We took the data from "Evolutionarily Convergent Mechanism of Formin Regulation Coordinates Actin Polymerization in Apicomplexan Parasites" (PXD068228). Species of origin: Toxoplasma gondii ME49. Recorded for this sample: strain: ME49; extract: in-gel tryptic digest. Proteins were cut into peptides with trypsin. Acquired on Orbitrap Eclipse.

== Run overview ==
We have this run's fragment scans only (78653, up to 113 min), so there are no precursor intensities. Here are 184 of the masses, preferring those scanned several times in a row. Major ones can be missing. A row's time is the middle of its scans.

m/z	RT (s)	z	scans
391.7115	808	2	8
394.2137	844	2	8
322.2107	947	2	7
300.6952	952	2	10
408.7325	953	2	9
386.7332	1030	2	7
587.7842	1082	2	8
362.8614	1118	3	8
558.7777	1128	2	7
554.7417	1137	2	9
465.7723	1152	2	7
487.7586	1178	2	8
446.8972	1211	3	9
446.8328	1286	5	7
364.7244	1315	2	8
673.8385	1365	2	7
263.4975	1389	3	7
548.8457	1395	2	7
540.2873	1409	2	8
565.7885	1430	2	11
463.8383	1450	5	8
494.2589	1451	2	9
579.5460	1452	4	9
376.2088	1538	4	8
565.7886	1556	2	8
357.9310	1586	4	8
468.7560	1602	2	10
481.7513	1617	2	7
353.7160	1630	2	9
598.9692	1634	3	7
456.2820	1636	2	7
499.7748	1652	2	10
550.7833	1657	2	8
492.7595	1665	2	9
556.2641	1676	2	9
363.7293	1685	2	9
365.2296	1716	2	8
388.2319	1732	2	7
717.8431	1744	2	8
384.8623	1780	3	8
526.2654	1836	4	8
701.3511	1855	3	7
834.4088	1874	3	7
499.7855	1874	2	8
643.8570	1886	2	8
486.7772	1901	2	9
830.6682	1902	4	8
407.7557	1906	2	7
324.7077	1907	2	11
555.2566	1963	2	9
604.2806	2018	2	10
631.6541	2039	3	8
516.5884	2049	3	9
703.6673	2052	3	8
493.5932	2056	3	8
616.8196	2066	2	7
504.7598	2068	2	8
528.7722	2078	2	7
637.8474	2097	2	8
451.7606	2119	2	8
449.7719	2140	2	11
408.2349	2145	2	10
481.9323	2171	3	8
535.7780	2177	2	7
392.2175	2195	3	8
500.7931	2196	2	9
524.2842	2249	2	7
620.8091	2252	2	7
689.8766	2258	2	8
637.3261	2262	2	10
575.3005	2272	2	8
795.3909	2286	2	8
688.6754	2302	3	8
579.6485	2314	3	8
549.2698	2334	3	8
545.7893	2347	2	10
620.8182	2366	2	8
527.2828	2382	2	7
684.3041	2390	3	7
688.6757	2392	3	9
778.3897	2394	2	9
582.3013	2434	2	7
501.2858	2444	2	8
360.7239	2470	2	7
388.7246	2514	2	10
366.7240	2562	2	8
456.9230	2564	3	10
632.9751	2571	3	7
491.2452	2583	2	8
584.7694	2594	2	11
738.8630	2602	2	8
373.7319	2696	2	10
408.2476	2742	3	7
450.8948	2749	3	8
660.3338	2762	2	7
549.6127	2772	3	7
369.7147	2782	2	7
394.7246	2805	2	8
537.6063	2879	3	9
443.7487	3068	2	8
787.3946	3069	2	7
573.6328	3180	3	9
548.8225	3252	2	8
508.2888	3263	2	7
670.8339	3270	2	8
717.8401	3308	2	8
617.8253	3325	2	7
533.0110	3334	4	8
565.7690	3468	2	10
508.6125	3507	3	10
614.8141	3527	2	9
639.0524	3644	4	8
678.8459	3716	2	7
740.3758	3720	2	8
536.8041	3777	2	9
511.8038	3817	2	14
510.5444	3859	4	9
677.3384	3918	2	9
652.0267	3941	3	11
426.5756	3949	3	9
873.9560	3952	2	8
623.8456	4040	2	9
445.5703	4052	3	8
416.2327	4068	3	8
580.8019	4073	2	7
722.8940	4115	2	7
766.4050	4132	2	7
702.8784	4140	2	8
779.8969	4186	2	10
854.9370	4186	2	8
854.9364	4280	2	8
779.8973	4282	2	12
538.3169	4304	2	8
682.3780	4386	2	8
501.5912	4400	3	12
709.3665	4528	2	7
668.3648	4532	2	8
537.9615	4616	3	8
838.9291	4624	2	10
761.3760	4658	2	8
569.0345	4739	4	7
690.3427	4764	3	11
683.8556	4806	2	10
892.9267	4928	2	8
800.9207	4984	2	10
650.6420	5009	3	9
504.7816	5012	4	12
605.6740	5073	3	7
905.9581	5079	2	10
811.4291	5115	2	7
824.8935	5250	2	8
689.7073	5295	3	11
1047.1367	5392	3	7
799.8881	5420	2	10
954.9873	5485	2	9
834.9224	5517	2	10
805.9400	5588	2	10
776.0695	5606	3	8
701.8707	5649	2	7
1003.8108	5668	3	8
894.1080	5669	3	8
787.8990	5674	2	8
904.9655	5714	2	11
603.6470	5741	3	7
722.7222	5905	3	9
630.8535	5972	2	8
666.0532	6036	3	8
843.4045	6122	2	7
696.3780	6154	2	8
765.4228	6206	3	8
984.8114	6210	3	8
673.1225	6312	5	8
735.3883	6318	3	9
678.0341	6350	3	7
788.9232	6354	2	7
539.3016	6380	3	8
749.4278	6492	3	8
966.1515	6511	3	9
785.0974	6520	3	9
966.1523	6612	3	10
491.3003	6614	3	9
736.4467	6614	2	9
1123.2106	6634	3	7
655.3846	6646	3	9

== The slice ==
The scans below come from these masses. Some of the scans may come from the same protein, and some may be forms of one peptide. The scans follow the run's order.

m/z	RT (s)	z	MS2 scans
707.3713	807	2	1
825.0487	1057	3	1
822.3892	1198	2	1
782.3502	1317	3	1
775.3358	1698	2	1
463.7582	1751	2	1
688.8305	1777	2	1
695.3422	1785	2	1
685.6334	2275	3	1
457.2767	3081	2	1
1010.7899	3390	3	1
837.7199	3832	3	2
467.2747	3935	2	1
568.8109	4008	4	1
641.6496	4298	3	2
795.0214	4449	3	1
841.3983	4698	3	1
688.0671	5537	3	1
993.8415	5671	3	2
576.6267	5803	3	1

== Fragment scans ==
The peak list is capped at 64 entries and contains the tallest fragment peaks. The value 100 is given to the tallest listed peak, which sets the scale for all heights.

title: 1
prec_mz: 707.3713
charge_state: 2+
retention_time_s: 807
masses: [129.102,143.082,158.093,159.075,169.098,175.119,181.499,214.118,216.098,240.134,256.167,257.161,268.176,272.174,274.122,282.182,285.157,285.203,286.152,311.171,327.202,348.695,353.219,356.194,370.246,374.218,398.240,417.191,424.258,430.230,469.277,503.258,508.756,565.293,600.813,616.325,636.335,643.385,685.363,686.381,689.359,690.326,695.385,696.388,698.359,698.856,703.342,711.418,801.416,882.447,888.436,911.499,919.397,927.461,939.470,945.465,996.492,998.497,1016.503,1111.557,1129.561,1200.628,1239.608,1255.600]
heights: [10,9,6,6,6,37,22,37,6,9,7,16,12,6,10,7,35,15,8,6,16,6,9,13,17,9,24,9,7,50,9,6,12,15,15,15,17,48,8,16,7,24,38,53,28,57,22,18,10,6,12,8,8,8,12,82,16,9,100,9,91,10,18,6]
Candidates:
1) AAAALAGSDQKPGEK: confident
Fragment assignments: 129.102 y1-H2O+, 143.082 b2+, 214.118 b3+, 216.098 int AGS, 256.167 int AAL, 257.161 a4+, 285.157 b4+, 327.202 int AAAL, 370.246 a5+, 398.240 b5+, 430.230 y4+, 469.277 b6+, 508.756 y10++, 565.293 y11++, 600.813 y12++, 636.335 y13++, 686.381 y6+, 698.359 precursor-H2O++, 698.856 precursor-NH3++, 801.416 y7+, 888.436 y8+, 927.461 y9-H2O+, 945.465 y9+, 998.497 y10-H2O+, 1016.503 y10+, 1200.628 y12+

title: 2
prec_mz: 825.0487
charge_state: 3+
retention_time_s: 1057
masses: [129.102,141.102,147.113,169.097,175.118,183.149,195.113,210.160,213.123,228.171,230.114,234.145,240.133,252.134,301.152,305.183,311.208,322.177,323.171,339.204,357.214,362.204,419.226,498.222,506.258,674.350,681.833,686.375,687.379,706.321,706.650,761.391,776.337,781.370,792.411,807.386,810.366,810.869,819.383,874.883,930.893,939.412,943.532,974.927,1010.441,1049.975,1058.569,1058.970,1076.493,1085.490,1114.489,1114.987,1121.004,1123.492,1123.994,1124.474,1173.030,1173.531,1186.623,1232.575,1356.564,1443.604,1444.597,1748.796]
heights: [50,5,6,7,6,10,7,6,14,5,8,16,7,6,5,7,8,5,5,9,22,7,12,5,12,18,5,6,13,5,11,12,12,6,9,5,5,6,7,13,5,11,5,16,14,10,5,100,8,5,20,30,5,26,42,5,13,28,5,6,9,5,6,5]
Candidates:
1) KVEPAAEEEEEREGESPASGGASK: confident
Fragment assignments: 129.102 y1-H2O+, 141.102 int PA-CO, 147.113 y1+, 169.097 int PA, 210.160 b2-H2O+, 228.171 b2+, 234.145 y2+, 240.133 int PAA, 305.183 y3+, 339.204 b3-H2O+, 357.214 b3+, 362.204 y4+, 419.226 y5+, 498.222 int PAAEE, 506.258 y6+, 674.350 y8+, 761.391 y9+, 810.366 y16++, 810.869 y16++ isotope, 819.383 precursor-NH3+++, 874.883 y17++, 930.893 y18-NH3++, 939.412 y18++, 974.927 y19++, 1010.441 y20++, 1049.975 y21-H2O++, 1058.970 y21++, 1076.493 y12+, 1114.489 y22-H2O++, 1114.987 y22-NH3++, 1123.492 y22++, 1123.994 y22++ isotope, 1173.030 y23++, 1173.531 y23++ isotope, 1232.575 y13+

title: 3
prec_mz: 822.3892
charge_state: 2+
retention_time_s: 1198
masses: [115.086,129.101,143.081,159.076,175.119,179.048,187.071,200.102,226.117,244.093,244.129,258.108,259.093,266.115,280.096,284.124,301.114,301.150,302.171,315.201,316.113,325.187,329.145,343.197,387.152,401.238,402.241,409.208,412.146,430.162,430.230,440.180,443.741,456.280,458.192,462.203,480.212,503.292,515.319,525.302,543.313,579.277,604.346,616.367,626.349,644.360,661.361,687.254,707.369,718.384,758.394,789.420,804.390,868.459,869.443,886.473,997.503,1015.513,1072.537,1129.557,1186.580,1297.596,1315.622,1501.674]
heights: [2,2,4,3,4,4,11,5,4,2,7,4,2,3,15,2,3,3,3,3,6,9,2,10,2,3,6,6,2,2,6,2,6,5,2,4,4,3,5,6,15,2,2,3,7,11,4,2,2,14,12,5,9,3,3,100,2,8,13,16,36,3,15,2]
Candidates:
1) AAGEEGGGEPAGGTTGGIR: confident
Fragment assignments: 115.086 a2+, 143.081 b2+, 159.076 int GT, 175.119 y1+, 187.071 int GE, 200.102 b3+, 226.117 int PAG, 244.093 int EGG, 258.108 int AGE, 259.093 int EE, 266.115 int GEP-H2O, 284.124 int GEP, 301.114 int EGGG, 301.150 a4+, 316.113 int GEE, 329.145 b4+, 387.152 int AGEE, 402.241 y4+, 440.180 b5-H2O+, 443.741 y10++, 458.192 b5+, 503.292 y5+, 604.346 y6+, 661.361 y7+, 718.384 y8+, 789.420 y9+, 868.459 y10-H2O+, 869.443 y10-NH3+, 886.473 y10+, 997.503 y11-H2O+, 1015.513 y11+, 1072.537 y12+, 1129.557 y13+, 1186.580 y14+, 1315.622 y15+, 1501.674 y17+

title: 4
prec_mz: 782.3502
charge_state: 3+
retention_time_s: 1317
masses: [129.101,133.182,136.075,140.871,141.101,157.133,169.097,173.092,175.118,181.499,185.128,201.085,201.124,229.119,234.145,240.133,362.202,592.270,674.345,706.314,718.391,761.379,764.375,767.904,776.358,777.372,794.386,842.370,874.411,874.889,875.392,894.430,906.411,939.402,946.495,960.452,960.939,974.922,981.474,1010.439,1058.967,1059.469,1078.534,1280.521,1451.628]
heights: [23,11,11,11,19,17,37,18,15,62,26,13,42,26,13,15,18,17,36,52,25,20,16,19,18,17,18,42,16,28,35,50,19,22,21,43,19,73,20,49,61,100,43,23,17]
Compared with scan 2, this peptide measures about 128.10 Da lighter. Shared peaks include scan 2's y4+, y8+, y9+, y17++, y18++, y19++, y20++ and y21++. Shifted by that mass: that scan's b3+ to 229.119 (b2+ here).
Candidates:
1) VEPAAEEEEEREGESPASGGASK: fairly confident
Fragment assignments: 129.101 y1-H2O+, 141.101 int PA-CO, 169.097 int PA, 173.092 y4-NH3++, 201.085 int AE, 201.124 a2+, 229.119 b2+, 234.145 y2+, 240.133 int PAA, 362.202 y4+, 674.345 y8+, 706.314 y21+++, 761.379 y9+, 874.889 y17++, 875.392 y17++ isotope, 939.402 y18++, 974.922 y19++, 1010.439 y20++, 1058.967 y21++, 1059.469 y21++ isotope

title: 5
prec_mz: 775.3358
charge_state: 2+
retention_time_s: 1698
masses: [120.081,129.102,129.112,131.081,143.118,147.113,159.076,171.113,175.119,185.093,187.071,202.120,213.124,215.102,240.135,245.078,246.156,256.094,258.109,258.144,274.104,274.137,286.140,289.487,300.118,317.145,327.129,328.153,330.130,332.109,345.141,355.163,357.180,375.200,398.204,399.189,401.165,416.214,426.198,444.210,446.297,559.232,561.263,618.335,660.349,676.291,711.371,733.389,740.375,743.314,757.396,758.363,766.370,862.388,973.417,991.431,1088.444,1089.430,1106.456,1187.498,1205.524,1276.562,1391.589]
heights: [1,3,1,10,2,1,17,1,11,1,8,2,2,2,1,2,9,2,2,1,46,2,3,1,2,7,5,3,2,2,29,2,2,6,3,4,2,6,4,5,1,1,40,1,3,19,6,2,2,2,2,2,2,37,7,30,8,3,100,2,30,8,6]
Candidates:
1) SADAVDESVDGEEAR: confident
Fragment assignments: 129.112 R immonium, 131.081 a2+, 143.118 int AV-CO, 159.076 b2+, 171.113 int AV, 175.119 y1+, 187.071 int AD, 215.102 int VD, 245.078 int DE, 246.156 y2+, 256.094 b3-H2O+, 258.109 int ADA, 274.104 b3+, 286.140 int DAV, 317.145 a4+, 327.129 b4-H2O+, 330.130 int EEA, 332.109 int DES, 345.141 b4+, 375.200 y3+, 401.165 int DAVD, 416.214 a5+, 426.198 b5-H2O+, 444.210 b5+, 559.232 b6+, 561.263 y5+, 676.291 y6+, 862.388 y8+, 973.417 y9-H2O+, 991.431 y9+, 1088.444 y10-H2O+, 1089.430 y10-NH3+, 1106.456 y10+, 1205.524 y11+, 1276.562 y12+, 1391.589 y13+

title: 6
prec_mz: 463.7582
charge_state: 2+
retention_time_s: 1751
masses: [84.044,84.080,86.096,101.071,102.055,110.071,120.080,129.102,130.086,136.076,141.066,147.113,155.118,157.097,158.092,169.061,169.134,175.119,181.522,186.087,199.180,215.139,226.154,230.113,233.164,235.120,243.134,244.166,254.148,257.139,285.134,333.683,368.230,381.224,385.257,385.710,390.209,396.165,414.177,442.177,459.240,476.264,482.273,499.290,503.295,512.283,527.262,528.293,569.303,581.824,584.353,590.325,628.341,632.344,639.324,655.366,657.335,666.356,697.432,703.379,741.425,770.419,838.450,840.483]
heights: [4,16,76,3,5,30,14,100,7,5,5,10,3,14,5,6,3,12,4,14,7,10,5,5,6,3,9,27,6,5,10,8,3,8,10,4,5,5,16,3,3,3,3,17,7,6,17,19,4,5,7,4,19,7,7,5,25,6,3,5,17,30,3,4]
Candidates:
1) GVLEFHPK: confident
Fragment assignments: 84.044 E-H2O immonium, 84.080 K-NH3 immonium, 86.096 L/I immonium, 102.055 E immonium, 110.071 H immonium, 120.080 F immonium, 129.102 a2+, 130.086 y1-NH3+, 147.113 y1+, 157.097 b2+, 215.139 int LE-CO, 226.154 y2-H2O+, 235.120 int HP, 243.134 int LE, 244.166 y2+, 257.139 int FH-CO, 285.134 int FH, 381.224 y3+, 385.710 y6++, 396.165 int EFH-H2O, 414.177 int EFH, 527.262 int LEFH, 528.293 y4+, 639.324 y5-H2O+, 657.335 y5+, 770.419 y6+

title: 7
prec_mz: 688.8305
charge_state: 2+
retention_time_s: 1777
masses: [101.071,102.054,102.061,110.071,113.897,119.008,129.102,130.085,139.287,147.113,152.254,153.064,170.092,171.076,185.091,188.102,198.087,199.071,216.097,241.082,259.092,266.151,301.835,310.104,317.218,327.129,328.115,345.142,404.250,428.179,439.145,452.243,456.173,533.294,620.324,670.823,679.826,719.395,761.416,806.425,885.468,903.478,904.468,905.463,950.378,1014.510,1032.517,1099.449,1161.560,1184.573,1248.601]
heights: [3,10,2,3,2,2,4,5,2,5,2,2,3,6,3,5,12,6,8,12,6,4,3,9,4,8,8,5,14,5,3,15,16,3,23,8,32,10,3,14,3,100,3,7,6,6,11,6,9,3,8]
Candidates:
1) QSEEPSVSESGLK: confident
Fragment assignments: 101.071 a1+, 102.054 E immonium, 129.102 y1-H2O+, 130.085 y1-NH3+, 147.113 y1+, 185.091 int PS, 188.102 a2+, 198.087 b2-H2O+, 199.071 b2-NH3+, 216.097 b2+, 241.082 int EE-H2O, 259.092 int EE, 317.218 y3+, 327.129 b3-H2O+, 328.115 b3-NH3+, 345.142 b3+, 404.250 y4+, 452.243 y9++, 456.173 b4-H2O+, 533.294 y5+, 620.324 y6+, 679.826 precursor-H2O++, 719.395 y7+, 806.425 y8+, 885.468 y9-H2O+, 903.478 y9+, 1014.510 y10-H2O+, 1032.517 y10+, 1099.449 b11-H2O+, 1161.560 y11+, 1248.601 y12+

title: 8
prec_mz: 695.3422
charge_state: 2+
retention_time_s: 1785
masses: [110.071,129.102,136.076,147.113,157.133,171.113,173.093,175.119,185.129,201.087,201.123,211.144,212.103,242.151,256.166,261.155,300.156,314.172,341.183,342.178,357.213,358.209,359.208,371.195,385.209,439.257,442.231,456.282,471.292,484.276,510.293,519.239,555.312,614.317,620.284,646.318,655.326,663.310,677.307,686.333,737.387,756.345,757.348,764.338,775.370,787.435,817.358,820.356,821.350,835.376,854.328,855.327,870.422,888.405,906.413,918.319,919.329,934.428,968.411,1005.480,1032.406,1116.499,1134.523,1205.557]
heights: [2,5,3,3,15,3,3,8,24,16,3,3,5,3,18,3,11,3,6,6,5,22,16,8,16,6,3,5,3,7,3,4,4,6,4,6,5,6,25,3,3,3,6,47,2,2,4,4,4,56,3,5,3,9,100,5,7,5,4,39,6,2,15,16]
Candidates:
1) ALAEVAASGTC[Carbamidomethyl]PSR: confident
Fragment assignments: 157.133 a2+, 171.113 int VA, 173.093 int AE-CO, 175.119 y1+, 185.129 b2+, 201.087 int AE, 242.151 int VAA, 256.166 b3+, 300.156 int AEV, 314.172 int LAE, 342.178 y3-NH3+, 357.213 a4+, 359.208 y3+, 371.195 int AEVA, 385.209 b4+, 456.282 a5+, 484.276 b5+, 519.239 y4+, 555.312 b6+, 620.284 y5+, 677.307 y6+, 686.333 precursor-H2O++, 764.338 y7+, 817.358 y8-H2O+, 835.376 y8+, 888.405 y9-H2O+, 906.413 y9+, 1005.480 y10+, 1134.523 y11+, 1205.557 y12+

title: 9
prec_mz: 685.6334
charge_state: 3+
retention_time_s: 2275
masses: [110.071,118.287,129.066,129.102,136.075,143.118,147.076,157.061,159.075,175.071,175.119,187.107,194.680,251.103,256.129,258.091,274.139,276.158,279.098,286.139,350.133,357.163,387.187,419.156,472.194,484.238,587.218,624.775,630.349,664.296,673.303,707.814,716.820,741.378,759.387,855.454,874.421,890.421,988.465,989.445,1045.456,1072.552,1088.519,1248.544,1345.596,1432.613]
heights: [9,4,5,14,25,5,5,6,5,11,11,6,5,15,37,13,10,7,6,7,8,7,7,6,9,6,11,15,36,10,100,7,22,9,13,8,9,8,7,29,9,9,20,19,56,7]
Candidates:
1) SSVADYSPC[Carbamidomethyl]VDDEPKEEK: confident
Fragment assignments: 129.102 y1-H2O+, 136.075 Y immonium, 147.076 a2+, 157.061 b2-H2O+, 175.071 b2+, 187.107 int SV, 251.103 int YS, 256.129 b3-H2O+, 258.091 int PC[Carbamidomethyl], 274.139 b3+, 276.158 y2+, 279.098 int DY, 286.139 int VAD, 350.133 int ADY, 357.163 int PC[Carbamidomethyl]V, 387.187 y3-H2O+, 484.238 int EPKE, 587.218 int PC[Carbamidomethyl]VDD, 624.775 y10++, 630.349 y5+, 664.296 y11-H2O++, 673.303 y11++, 707.814 y12-H2O++, 716.820 y12++, 741.378 y6-H2O+, 759.387 y6+, 874.421 y7+, 989.445 y8+, 1088.519 y9+, 1248.544 y10+, 1345.596 y11+, 1432.613 y12+

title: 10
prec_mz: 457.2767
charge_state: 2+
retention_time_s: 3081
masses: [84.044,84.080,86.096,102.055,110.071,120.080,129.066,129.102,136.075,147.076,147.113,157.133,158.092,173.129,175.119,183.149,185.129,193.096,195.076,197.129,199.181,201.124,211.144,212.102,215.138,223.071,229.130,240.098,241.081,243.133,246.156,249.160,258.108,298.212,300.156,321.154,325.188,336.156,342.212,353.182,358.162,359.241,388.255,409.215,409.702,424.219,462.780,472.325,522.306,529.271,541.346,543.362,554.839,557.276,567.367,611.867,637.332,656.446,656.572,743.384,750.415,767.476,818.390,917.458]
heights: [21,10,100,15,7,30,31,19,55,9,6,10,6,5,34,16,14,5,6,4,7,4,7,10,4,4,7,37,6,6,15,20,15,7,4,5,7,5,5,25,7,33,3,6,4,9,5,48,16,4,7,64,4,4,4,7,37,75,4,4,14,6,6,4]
Candidates:
1) EQLALLAR: confident
Fragment assignments: 84.044 E-H2O immonium, 86.096 L/I immonium, 102.055 a1+, 157.133 int LA-CO, 158.092 y1-NH3+, 175.119 y1+, 185.129 int LA, 229.130 y2-NH3+, 240.098 b2-H2O+, 241.081 b2-NH3+, 246.156 y2+, 258.108 b2+, 298.212 int LAL, 342.212 y3-NH3+, 353.182 b3-H2O+, 359.241 y3+, 424.219 b4-H2O+, 472.325 y4+, 543.362 y5+, 656.446 y6+, 767.476 y7-NH3+

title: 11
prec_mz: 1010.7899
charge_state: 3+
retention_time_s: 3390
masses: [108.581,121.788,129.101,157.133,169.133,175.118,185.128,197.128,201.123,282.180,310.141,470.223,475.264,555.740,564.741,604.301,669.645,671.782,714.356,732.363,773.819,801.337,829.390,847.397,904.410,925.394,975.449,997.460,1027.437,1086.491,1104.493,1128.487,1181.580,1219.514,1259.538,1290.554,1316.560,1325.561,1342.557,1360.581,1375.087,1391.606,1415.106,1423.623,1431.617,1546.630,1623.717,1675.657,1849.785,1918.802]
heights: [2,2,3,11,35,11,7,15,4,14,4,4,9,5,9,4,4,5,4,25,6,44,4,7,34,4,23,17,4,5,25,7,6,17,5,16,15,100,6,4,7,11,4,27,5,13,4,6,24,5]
Candidates:
1) ALPVPSSEREDPETMTADEAGDQETQAR: confident
Fragment assignments: 157.133 a2+, 169.133 int PV-CO, 175.118 y1+, 185.128 b2+, 197.128 int PV, 282.180 b3+, 475.264 y4+, 604.301 y5+, 714.356 y6-H2O+, 732.363 y6+, 847.397 y7+, 904.410 y8+, 925.394 y17++, 975.449 y9+, 1086.491 y10-H2O+, 1104.493 y10+, 1181.580 b11+, 1219.514 y11+, 1290.554 y12+, 1316.560 y24-H2O++, 1325.561 y24++, 1375.087 y25++, 1391.606 y13+, 1415.106 y26-NH3++, 1423.623 y26++, 1849.785 y17+

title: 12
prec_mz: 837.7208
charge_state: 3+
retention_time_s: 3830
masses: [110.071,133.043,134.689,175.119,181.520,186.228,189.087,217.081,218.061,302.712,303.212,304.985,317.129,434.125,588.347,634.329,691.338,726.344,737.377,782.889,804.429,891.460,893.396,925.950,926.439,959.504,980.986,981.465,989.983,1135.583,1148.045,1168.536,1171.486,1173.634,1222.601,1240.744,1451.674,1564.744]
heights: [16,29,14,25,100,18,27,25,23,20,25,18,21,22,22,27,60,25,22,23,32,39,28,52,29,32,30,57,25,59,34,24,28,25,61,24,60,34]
Candidates:
1) SEC[Carbamidomethyl]GVQGTQLGGDSPFSLGSEDRK: fairly confident
Fragment assignments: 133.043 C(cam) immonium, 189.087 a2+, 217.081 b2+, 218.061 int C[Carbamidomethyl]G, 303.212 y2+, 317.129 int C[Carbamidomethyl]GV, 691.338 y6+, 726.344 y14++, 782.889 y15++, 804.429 y7+, 891.460 y8+, 925.950 y18++, 980.986 y19-H2O++, 981.465 y19-NH3++, 989.983 y19++, 1135.583 y10+, 1148.045 y22++, 1222.601 y11+, 1451.674 y14+, 1564.744 y15+

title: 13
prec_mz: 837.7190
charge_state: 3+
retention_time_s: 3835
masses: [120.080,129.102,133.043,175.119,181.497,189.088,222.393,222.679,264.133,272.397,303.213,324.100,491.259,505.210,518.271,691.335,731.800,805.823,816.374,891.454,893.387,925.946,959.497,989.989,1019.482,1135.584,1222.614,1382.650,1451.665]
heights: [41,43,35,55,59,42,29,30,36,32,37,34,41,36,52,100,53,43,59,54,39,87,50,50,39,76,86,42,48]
The same precursor as scan 12 and at about the same time. Recurring here: scan 12's y2+, y6+, y8+, y10+, y11+, y14+, y18++ and y19++.
Candidates:
1) SEC[Carbamidomethyl]GVQGTQLGGDSPFSLGSEDRK: fairly confident
Fragment assignments: 120.080 F immonium, 129.102 y1-H2O+, 133.043 C(cam) immonium, 189.088 a2+, 303.213 y2+, 691.335 y6+, 891.454 y8+, 925.946 y18++, 989.989 y19++, 1135.584 y10+, 1222.614 y11+, 1451.665 y14+

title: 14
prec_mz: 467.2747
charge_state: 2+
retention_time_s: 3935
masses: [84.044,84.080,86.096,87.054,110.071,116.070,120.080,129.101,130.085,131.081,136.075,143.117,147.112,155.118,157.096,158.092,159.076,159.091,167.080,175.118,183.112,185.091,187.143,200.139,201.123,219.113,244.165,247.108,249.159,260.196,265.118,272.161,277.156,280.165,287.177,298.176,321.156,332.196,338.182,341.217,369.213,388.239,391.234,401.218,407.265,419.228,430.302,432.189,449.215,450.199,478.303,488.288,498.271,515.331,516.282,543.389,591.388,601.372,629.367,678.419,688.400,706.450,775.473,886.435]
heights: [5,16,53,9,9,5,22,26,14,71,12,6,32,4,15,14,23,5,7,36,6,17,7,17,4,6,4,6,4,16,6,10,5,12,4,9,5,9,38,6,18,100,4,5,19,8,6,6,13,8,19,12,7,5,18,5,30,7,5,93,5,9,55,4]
Candidates:
1) SAPSLAFLK: confident
Fragment assignments: 84.080 K-NH3 immonium, 86.096 L/I immonium, 120.080 F immonium, 129.101 y1-H2O+, 130.085 y1-NH3+, 131.081 a2+, 147.112 y1+, 157.096 int PS-CO, 159.076 b2+, 167.080 int PS-H2O, 183.112 int SL-H2O, 185.091 int PS, 201.123 int SL, 219.113 int AF, 260.196 y2+, 272.161 int SLA, 280.165 int PSL-H2O, 298.176 int PSL, 332.196 int LAF, 369.213 int APSL, 388.239 y7++, 407.265 y3+, 419.228 int SLAF, 478.303 y4+, 516.282 int PSLAF, 591.388 y5+, 629.367 int PSLAFL, 678.419 y6+, 775.473 y7+

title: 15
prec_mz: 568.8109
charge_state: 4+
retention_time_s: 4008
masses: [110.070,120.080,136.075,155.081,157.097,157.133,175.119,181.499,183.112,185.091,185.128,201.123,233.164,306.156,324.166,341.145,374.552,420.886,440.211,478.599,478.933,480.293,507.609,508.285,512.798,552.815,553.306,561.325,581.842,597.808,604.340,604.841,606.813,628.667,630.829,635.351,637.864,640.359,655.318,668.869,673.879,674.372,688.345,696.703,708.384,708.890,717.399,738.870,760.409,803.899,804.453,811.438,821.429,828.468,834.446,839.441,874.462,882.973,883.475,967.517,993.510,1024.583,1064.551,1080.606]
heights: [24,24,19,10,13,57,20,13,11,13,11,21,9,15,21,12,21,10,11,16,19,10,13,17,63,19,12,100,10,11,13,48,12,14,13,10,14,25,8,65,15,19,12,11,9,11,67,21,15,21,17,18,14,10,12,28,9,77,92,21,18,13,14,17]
Candidates:
1) AISVHPSFPGASPPVSALERPR: confident
Fragment assignments: 110.070 H immonium, 120.080 F immonium, 155.081 int PG, 157.097 int PS-CO, 157.133 a2+, 175.119 y1+, 183.112 int IS-H2O, 185.091 int PS, 185.128 b2+, 201.123 int IS, 306.156 int SVH-H2O, 324.166 int SVH, 374.552 y10+++, 478.599 y14+++, 478.933 y14+++ isotope, 480.293 a5+, 508.285 b5+, 512.798 y9++, 552.815 y10-NH3++, 561.325 y10++, 604.841 y11++, 640.359 y12++, 668.869 y13++, 696.703 y20+++, 708.384 y14-H2O++, 708.890 y14-H2O++ isotope, 717.399 y14++, 811.438 y7-NH3+, 821.429 b8-H2O+, 828.468 y7+, 834.446 y16++, 839.441 b8+, 874.462 y17-NH3++, 882.973 y17++, 883.475 y17++ isotope, 993.510 b10+, 1024.583 y9+, 1064.551 b11+

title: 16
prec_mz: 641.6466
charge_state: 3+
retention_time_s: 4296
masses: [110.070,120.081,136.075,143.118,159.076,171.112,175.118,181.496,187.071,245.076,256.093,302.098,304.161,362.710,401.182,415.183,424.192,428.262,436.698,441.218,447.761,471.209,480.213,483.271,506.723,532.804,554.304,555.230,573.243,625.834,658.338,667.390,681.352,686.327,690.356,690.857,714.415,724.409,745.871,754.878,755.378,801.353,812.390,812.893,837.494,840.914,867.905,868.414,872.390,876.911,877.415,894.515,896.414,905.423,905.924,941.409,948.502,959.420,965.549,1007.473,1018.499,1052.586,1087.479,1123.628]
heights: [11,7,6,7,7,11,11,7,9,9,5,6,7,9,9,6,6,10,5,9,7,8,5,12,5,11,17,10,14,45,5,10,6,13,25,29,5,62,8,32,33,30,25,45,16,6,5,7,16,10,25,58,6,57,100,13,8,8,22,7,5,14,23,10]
Candidates:
1) LGEDEEGEVSFFRPVGR: confident
Fragment assignments: 120.081 F immonium, 143.118 a2+, 171.112 b2+, 175.118 y1+, 302.098 int GED, 415.183 b4+, 428.262 y4+, 483.271 y8++, 532.804 y9++, 625.834 y11++, 681.352 y12-H2O++, 690.356 y12++, 690.857 y12++ isotope, 714.415 y6-NH3+, 745.871 y13-H2O++, 754.878 y13++, 755.378 y13++ isotope, 812.390 y14++, 812.893 y14++ isotope, 867.905 y15-H2O++, 868.414 y15-H2O++ isotope, 876.911 y15++, 896.414 y16-H2O++, 905.423 y16++, 905.924 y16++ isotope, 948.502 y8-NH3+
Likely also present: HGGFSSLDASAGLGLLHER (3+), giving 304.161 y2+, 441.218 y3+, 554.304 y4+, 573.243 b6+, 667.390 y5+, 686.327 b7+, 724.409 y6+, 801.353 b8+, 837.494 y7+, 872.390 b9+, 894.515 y8+, 959.420 b10+, 965.549 y9+, 1052.586 y10+, 1087.479 b12+, 1123.628 y11+

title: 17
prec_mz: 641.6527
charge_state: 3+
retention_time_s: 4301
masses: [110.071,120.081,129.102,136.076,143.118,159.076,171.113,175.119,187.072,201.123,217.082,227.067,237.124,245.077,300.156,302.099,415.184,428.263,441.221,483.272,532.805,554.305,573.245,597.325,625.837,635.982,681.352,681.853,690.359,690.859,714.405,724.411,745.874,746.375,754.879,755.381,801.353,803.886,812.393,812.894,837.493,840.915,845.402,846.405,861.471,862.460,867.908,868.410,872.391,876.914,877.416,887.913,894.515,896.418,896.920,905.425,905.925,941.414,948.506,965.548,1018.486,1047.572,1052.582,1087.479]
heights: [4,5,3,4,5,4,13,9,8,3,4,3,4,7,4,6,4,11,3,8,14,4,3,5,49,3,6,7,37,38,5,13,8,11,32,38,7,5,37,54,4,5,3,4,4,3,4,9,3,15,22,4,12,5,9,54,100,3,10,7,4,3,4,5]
The same precursor as scan 16 and at about the same time. The peaks in common include that scan's y8++, y9++, y11++, y12++, y13++, y14++, y15++ and y16++.
Candidates:
1) LGEDEEGEVSFFRPVGR: fairly confident
Fragment assignments: 120.081 F immonium, 143.118 a2+, 159.076 int GE-CO, 171.113 b2+, 175.119 y1+, 187.072 int GE, 217.082 int ED-CO, 227.067 int ED-H2O, 245.077 int ED, 300.156 b3+, 302.099 int GED, 415.184 b4+, 428.263 y4+, 483.272 y8++, 532.805 y9++, 597.325 y10++, 625.837 y11++, 681.352 y12-H2O++, 681.853 y12-H2O++ isotope, 690.359 y12++, 690.859 y12++ isotope, 714.405 y6-NH3+, 745.874 y13-H2O++, 746.375 y13-H2O++ isotope, 754.879 y13++, 755.381 y13++ isotope, 803.886 y14-NH3++, 812.393 y14++, 812.894 y14++ isotope, 846.405 b15++, 861.471 y7-NH3+, 867.908 y15-H2O++, 868.410 y15-NH3++, 876.914 y15++, 877.416 y15++ isotope, 896.418 y16-H2O++, 896.920 y16-NH3++, 905.425 y16++, 905.925 y16++ isotope, 948.506 y8-NH3+, 1047.572 y9-NH3+

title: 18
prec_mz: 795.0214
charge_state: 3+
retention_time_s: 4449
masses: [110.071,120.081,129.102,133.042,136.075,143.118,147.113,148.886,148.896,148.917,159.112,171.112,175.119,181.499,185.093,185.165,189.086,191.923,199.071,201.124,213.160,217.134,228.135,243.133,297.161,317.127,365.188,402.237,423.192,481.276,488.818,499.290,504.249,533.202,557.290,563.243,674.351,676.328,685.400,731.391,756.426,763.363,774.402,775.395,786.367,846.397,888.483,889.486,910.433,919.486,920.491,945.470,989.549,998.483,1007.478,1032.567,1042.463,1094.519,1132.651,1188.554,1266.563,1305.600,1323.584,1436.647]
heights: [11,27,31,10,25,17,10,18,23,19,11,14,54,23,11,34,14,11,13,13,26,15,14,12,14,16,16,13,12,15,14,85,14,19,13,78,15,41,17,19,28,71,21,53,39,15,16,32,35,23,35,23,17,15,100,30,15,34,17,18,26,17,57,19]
Compared with scan 13, the neutral mass is about 128.09 Da lighter. Shifted by that mass: that scan's y2+ to 175.119 (y1+ here), y6+ to 563.243 (y5+ here), y8+ to 763.363 (y7+ here), y10+ to 1007.478 (y9+ here), y11+ to 1094.519 (y10+ here).
Candidates:
1) SEC[Carbamidomethyl]GVQGTQLGGDSPFSLGSEDR: confident
Fragment assignments: 120.081 F immonium, 133.042 C(cam) immonium, 175.119 y1+, 189.086 a2+, 199.071 b2-H2O+, 228.135 int LGG, 317.127 int C[Carbamidomethyl]GV, 504.249 y9++, 533.202 b5+, 563.243 y5+, 676.328 y6+, 763.363 y7+, 910.433 y8+, 1007.478 y9+, 1042.463 b10-H2O+, 1094.519 y10+, 1266.563 y12+, 1323.584 y13+, 1436.647 y14+

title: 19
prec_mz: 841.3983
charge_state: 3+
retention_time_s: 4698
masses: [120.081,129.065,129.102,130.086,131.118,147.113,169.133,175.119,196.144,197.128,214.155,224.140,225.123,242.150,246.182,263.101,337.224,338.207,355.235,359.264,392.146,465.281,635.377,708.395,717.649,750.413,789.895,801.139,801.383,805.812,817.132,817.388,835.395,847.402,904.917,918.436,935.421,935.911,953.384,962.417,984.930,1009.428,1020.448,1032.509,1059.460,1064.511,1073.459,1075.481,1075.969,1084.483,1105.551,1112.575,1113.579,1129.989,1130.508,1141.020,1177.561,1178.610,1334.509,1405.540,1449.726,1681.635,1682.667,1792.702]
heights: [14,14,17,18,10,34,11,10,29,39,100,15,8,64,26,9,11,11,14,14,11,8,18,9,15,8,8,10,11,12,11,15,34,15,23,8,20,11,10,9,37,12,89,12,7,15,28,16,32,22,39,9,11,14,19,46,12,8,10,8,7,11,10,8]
Candidates:
1) QILQAC[Carbamidomethyl]DDEEELRGDDFELVK: confident
Fragment assignments: 120.081 F immonium, 129.102 y1-H2O+, 130.086 y1-NH3+, 147.113 y1+, 214.155 a2+, 224.140 b2-H2O+, 225.123 b2-NH3+, 242.150 b2+, 246.182 y2+, 263.101 int DF, 337.224 b3-H2O+, 338.207 b3-NH3+, 355.235 b3+, 359.264 y3+, 392.146 int DFE, 465.281 b4-H2O+, 635.377 y5+, 789.895 y13++, 835.395 precursor-H2O+++, 847.402 y14++, 904.917 y15++, 984.930 y16++, 1009.428 b17-NH3++, 1020.448 y17++, 1073.459 b9+, 1075.481 y18-H2O++, 1075.969 y18-NH3++, 1084.483 y18++, 1129.989 b19-H2O++, 1141.020 y19++, 1449.726 y12+

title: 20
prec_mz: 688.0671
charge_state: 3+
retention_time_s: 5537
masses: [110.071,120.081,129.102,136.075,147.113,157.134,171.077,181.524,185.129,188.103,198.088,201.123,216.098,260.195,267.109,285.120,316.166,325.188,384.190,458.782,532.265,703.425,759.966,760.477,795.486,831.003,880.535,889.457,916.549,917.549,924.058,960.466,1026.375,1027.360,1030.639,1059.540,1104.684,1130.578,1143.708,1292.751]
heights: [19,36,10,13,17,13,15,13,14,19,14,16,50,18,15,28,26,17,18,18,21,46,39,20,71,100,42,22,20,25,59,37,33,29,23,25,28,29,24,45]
Candidates:
1) NTSVAALLTSPLRPLMHIK: confident
Fragment assignments: 110.071 H immonium, 129.102 y1-H2O+, 147.113 y1+, 157.134 int AL-CO, 185.129 int AL, 188.103 a2+, 198.088 b2-H2O+, 216.098 b2+, 260.195 y2+, 285.120 b3-H2O+, 384.190 b4-H2O+, 703.425 y12++, 759.966 y13++, 795.486 y14++, 831.003 y15++, 880.535 y16++, 924.058 y17++, 1104.684 y9+, 1292.751 y11+
Likely also present: FPAVEWIGWNR (2+), giving 316.166 b3+, 532.265 y4+, 960.466 y7+, 1059.540 y8+, 1130.578 y9+

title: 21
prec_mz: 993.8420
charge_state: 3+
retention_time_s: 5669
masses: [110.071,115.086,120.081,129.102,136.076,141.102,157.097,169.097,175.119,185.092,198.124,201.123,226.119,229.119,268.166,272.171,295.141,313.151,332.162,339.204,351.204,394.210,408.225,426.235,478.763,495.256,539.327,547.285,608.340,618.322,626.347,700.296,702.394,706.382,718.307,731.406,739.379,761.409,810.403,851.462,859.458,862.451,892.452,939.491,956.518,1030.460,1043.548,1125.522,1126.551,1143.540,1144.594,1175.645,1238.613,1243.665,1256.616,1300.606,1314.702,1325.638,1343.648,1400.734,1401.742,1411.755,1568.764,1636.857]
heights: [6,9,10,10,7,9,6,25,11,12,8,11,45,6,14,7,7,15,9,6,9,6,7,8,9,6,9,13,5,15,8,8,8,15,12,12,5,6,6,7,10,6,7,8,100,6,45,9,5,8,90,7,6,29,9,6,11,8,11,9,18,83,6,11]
Candidates:
1) DSPSPFSPQSILSPQPAVTSPQLASTSPR: confident
Fragment assignments: 120.081 F immonium, 141.102 int PA-CO, 157.097 int SP-CO, 169.097 int PA, 175.119 y1+, 185.092 int SP, 198.124 int PQ-CO, 201.123 int SI, 226.119 int PQ, 268.166 int PAV, 272.171 y2+, 295.141 int SPQ-H2O, 313.151 int SPQ, 332.162 int SPF, 339.204 int PQL, 394.210 int PQPA, 426.235 int PQSI, 478.763 y9++, 547.285 y5+, 618.322 y6+, 626.347 int PQSILS, 700.296 b7-H2O+, 706.382 y14++, 718.307 b7+, 731.406 y7+, 761.409 y15-H2O++, 859.458 y8+, 862.451 y17++, 939.491 y9-NH3+, 956.518 y9+, 1043.548 y10+, 1125.522 b11-H2O+, 1143.540 b11+, 1144.594 y11+, 1238.613 b12-H2O+, 1243.665 y12+, 1256.616 b12+, 1314.702 y13+, 1325.638 b13-H2O+, 1343.648 b13+, 1411.755 y14+, 1568.764 b15+, 1636.857 y16+

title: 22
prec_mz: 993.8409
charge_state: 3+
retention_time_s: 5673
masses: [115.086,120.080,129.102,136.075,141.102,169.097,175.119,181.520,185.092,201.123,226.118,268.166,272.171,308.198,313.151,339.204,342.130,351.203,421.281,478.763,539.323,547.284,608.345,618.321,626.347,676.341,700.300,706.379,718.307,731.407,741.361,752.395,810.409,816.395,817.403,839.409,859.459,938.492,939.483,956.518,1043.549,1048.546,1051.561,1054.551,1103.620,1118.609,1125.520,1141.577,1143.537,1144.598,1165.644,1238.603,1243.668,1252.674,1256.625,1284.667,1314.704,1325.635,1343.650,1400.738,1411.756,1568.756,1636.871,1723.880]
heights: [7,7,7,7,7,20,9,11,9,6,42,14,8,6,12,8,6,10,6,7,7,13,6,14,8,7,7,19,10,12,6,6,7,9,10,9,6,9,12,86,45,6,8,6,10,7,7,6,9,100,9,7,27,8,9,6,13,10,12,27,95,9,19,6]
Same precursor as scan 21 and at about the same time. Recurring here: scan 21's y9++, y10+, y11+, y12+, y13+, y14+, y14++ and y16+.
Candidates:
1) DSPSPFSPQSILSPQPAVTSPQLASTSPR: confident
Fragment assignments: 120.080 F immonium, 141.102 int PA-CO, 169.097 int PA, 175.119 y1+, 185.092 int SP, 201.123 int SI, 226.118 int PQ, 268.166 int PAV, 272.171 y2+, 313.151 int SPQ, 339.204 int PQL, 478.763 y9++, 539.323 int PQSIL, 547.284 y5+, 618.321 y6+, 700.300 b7-H2O+, 706.379 y14++, 718.307 b7+, 731.407 y7+, 859.459 y8+, 939.483 y9-NH3+, 956.518 y9+, 1043.549 y10+, 1125.520 b11-H2O+, 1143.537 b11+, 1144.598 y11+, 1238.603 b12-H2O+, 1243.668 y12+, 1256.625 b12+, 1314.704 y13+, 1325.635 b13-H2O+, 1343.650 b13+, 1411.756 y14+, 1568.756 b15+, 1636.871 y16+

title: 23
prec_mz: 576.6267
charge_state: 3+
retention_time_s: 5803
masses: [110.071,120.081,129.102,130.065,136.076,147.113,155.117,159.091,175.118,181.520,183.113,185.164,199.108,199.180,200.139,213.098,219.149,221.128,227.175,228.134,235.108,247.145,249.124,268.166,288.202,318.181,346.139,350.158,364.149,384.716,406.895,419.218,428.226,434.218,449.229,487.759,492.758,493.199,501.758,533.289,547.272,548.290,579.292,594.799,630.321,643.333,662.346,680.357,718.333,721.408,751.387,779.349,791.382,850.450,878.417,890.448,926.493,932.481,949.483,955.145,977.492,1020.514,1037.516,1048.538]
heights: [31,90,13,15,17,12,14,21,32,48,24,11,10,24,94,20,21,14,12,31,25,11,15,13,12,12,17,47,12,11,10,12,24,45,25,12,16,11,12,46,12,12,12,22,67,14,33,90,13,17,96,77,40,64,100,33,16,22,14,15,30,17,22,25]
Candidates:
1) YRDWSAVVAFVMQR: confident
Fragment assignments: 120.081 F immonium, 136.076 Y immonium, 159.091 W immonium, 175.118 y1+, 219.149 int FV-CO, 247.145 int FV, 318.181 int VAF, 346.139 b5-NH3++, 434.218 y3+, 533.289 y4+, 680.357 y5+, 751.387 y6+, 779.349 b6+, 850.450 y7+, 878.417 b7+, 977.492 b8+, 1048.538 b9+

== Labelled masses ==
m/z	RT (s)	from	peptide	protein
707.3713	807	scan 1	AAAALAGSDQKPGEK	RNA polymerase I specific transcription initiation factor RRN3 (S8F4W9)
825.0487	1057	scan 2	KVEPAAEEEEEREGESPASGGASK	RNA polymerase I specific transcription initiation factor RRN3 (S8F4W9)
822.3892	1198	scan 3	AAGEEGGGEPAGGTTGGIR	RNA polymerase I specific transcription initiation factor RRN3 (S8F4W9)
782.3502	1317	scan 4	VEPAAEEEEEREGESPASGGASK	RNA polymerase I specific transcription initiation factor RRN3 (S8F4W9)
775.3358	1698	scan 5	SADAVDESVDGEEAR	RNA polymerase I specific transcription initiation factor RRN3 (S8F4W9)
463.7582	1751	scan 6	GVLEFHPK	RNA polymerase I specific transcription initiation factor RRN3 (S8F4W9)
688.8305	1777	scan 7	QSEEPSVSESGLK	RNA polymerase I specific transcription initiation factor RRN3 (S8F4W9)
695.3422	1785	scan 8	ALAEVAASGTC[Carbamidomethyl]PSR	RNA polymerase I specific transcription initiation factor RRN3 (S8F4W9)
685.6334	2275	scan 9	SSVADYSPC[Carbamidomethyl]VDDEPKEEK	RNA polymerase I specific transcription initiation factor RRN3 (S8F4W9)
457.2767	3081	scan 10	EQLALLAR	RNA polymerase I specific transcription initiation factor RRN3 (S8F4W9)
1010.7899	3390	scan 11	ALPVPSSEREDPETMTADEAGDQETQAR	RNA polymerase I specific transcription initiation factor RRN3 (S8F4W9)
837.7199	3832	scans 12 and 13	SEC[Carbamidomethyl]GVQGTQLGGDSPFSLGSEDRK	RNA polymerase I specific transcription initiation factor RRN3 (S8F4W9)
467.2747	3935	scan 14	SAPSLAFLK	RNA polymerase I specific transcription initiation factor RRN3 (S8F4W9)
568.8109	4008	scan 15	AISVHPSFPGASPPVSALERPR	RNA polymerase I specific transcription initiation factor RRN3 (S8F4W9)
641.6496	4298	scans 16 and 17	LGEDEEGEVSFFRPVGR	RNA polymerase I specific transcription initiation factor RRN3 (S8F4W9)
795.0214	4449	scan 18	SEC[Carbamidomethyl]GVQGTQLGGDSPFSLGSEDR	RNA polymerase I specific transcription initiation factor RRN3 (S8F4W9)
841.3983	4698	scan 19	QILQAC[Carbamidomethyl]DDEEELRGDDFELVK	RNA polymerase I specific transcription initiation factor RRN3 (S8F4W9)
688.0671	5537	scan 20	NTSVAALLTSPLRPLMHIK	RNA polymerase I specific transcription initiation factor RRN3 (S8F4W9)
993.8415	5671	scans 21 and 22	DSPSPFSPQSILSPQPAVTSPQLASTSPR	RNA polymerase I specific transcription initiation factor RRN3 (S8F4W9)
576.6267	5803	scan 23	YRDWSAVVAFVMQR	RNA polymerase I specific transcription initiation factor RRN3 (S8F4W9)

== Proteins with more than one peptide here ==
- Scans 1, 2, 3, 4, 5, 6, 7, 8, 9, 10, 11, 12, 13, 14, 15, 16, 17, 18, 19, 20, 21, 22 and 23: 20 peptides of RNA polymerase I specific transcription initiation factor RRN3 (TGME49_238880, S8F4W9). These scans cover residues 309-330, 537-553, 619-637, 656-684, 757-771, 909-916, 1003-1020, 1045-1073, 1288-1296, 1299-1317, 1434-1447, 1819-1846, 2121-2135, 2182-2195, 2408-2431 and 2504-2540 of its 3150 residues.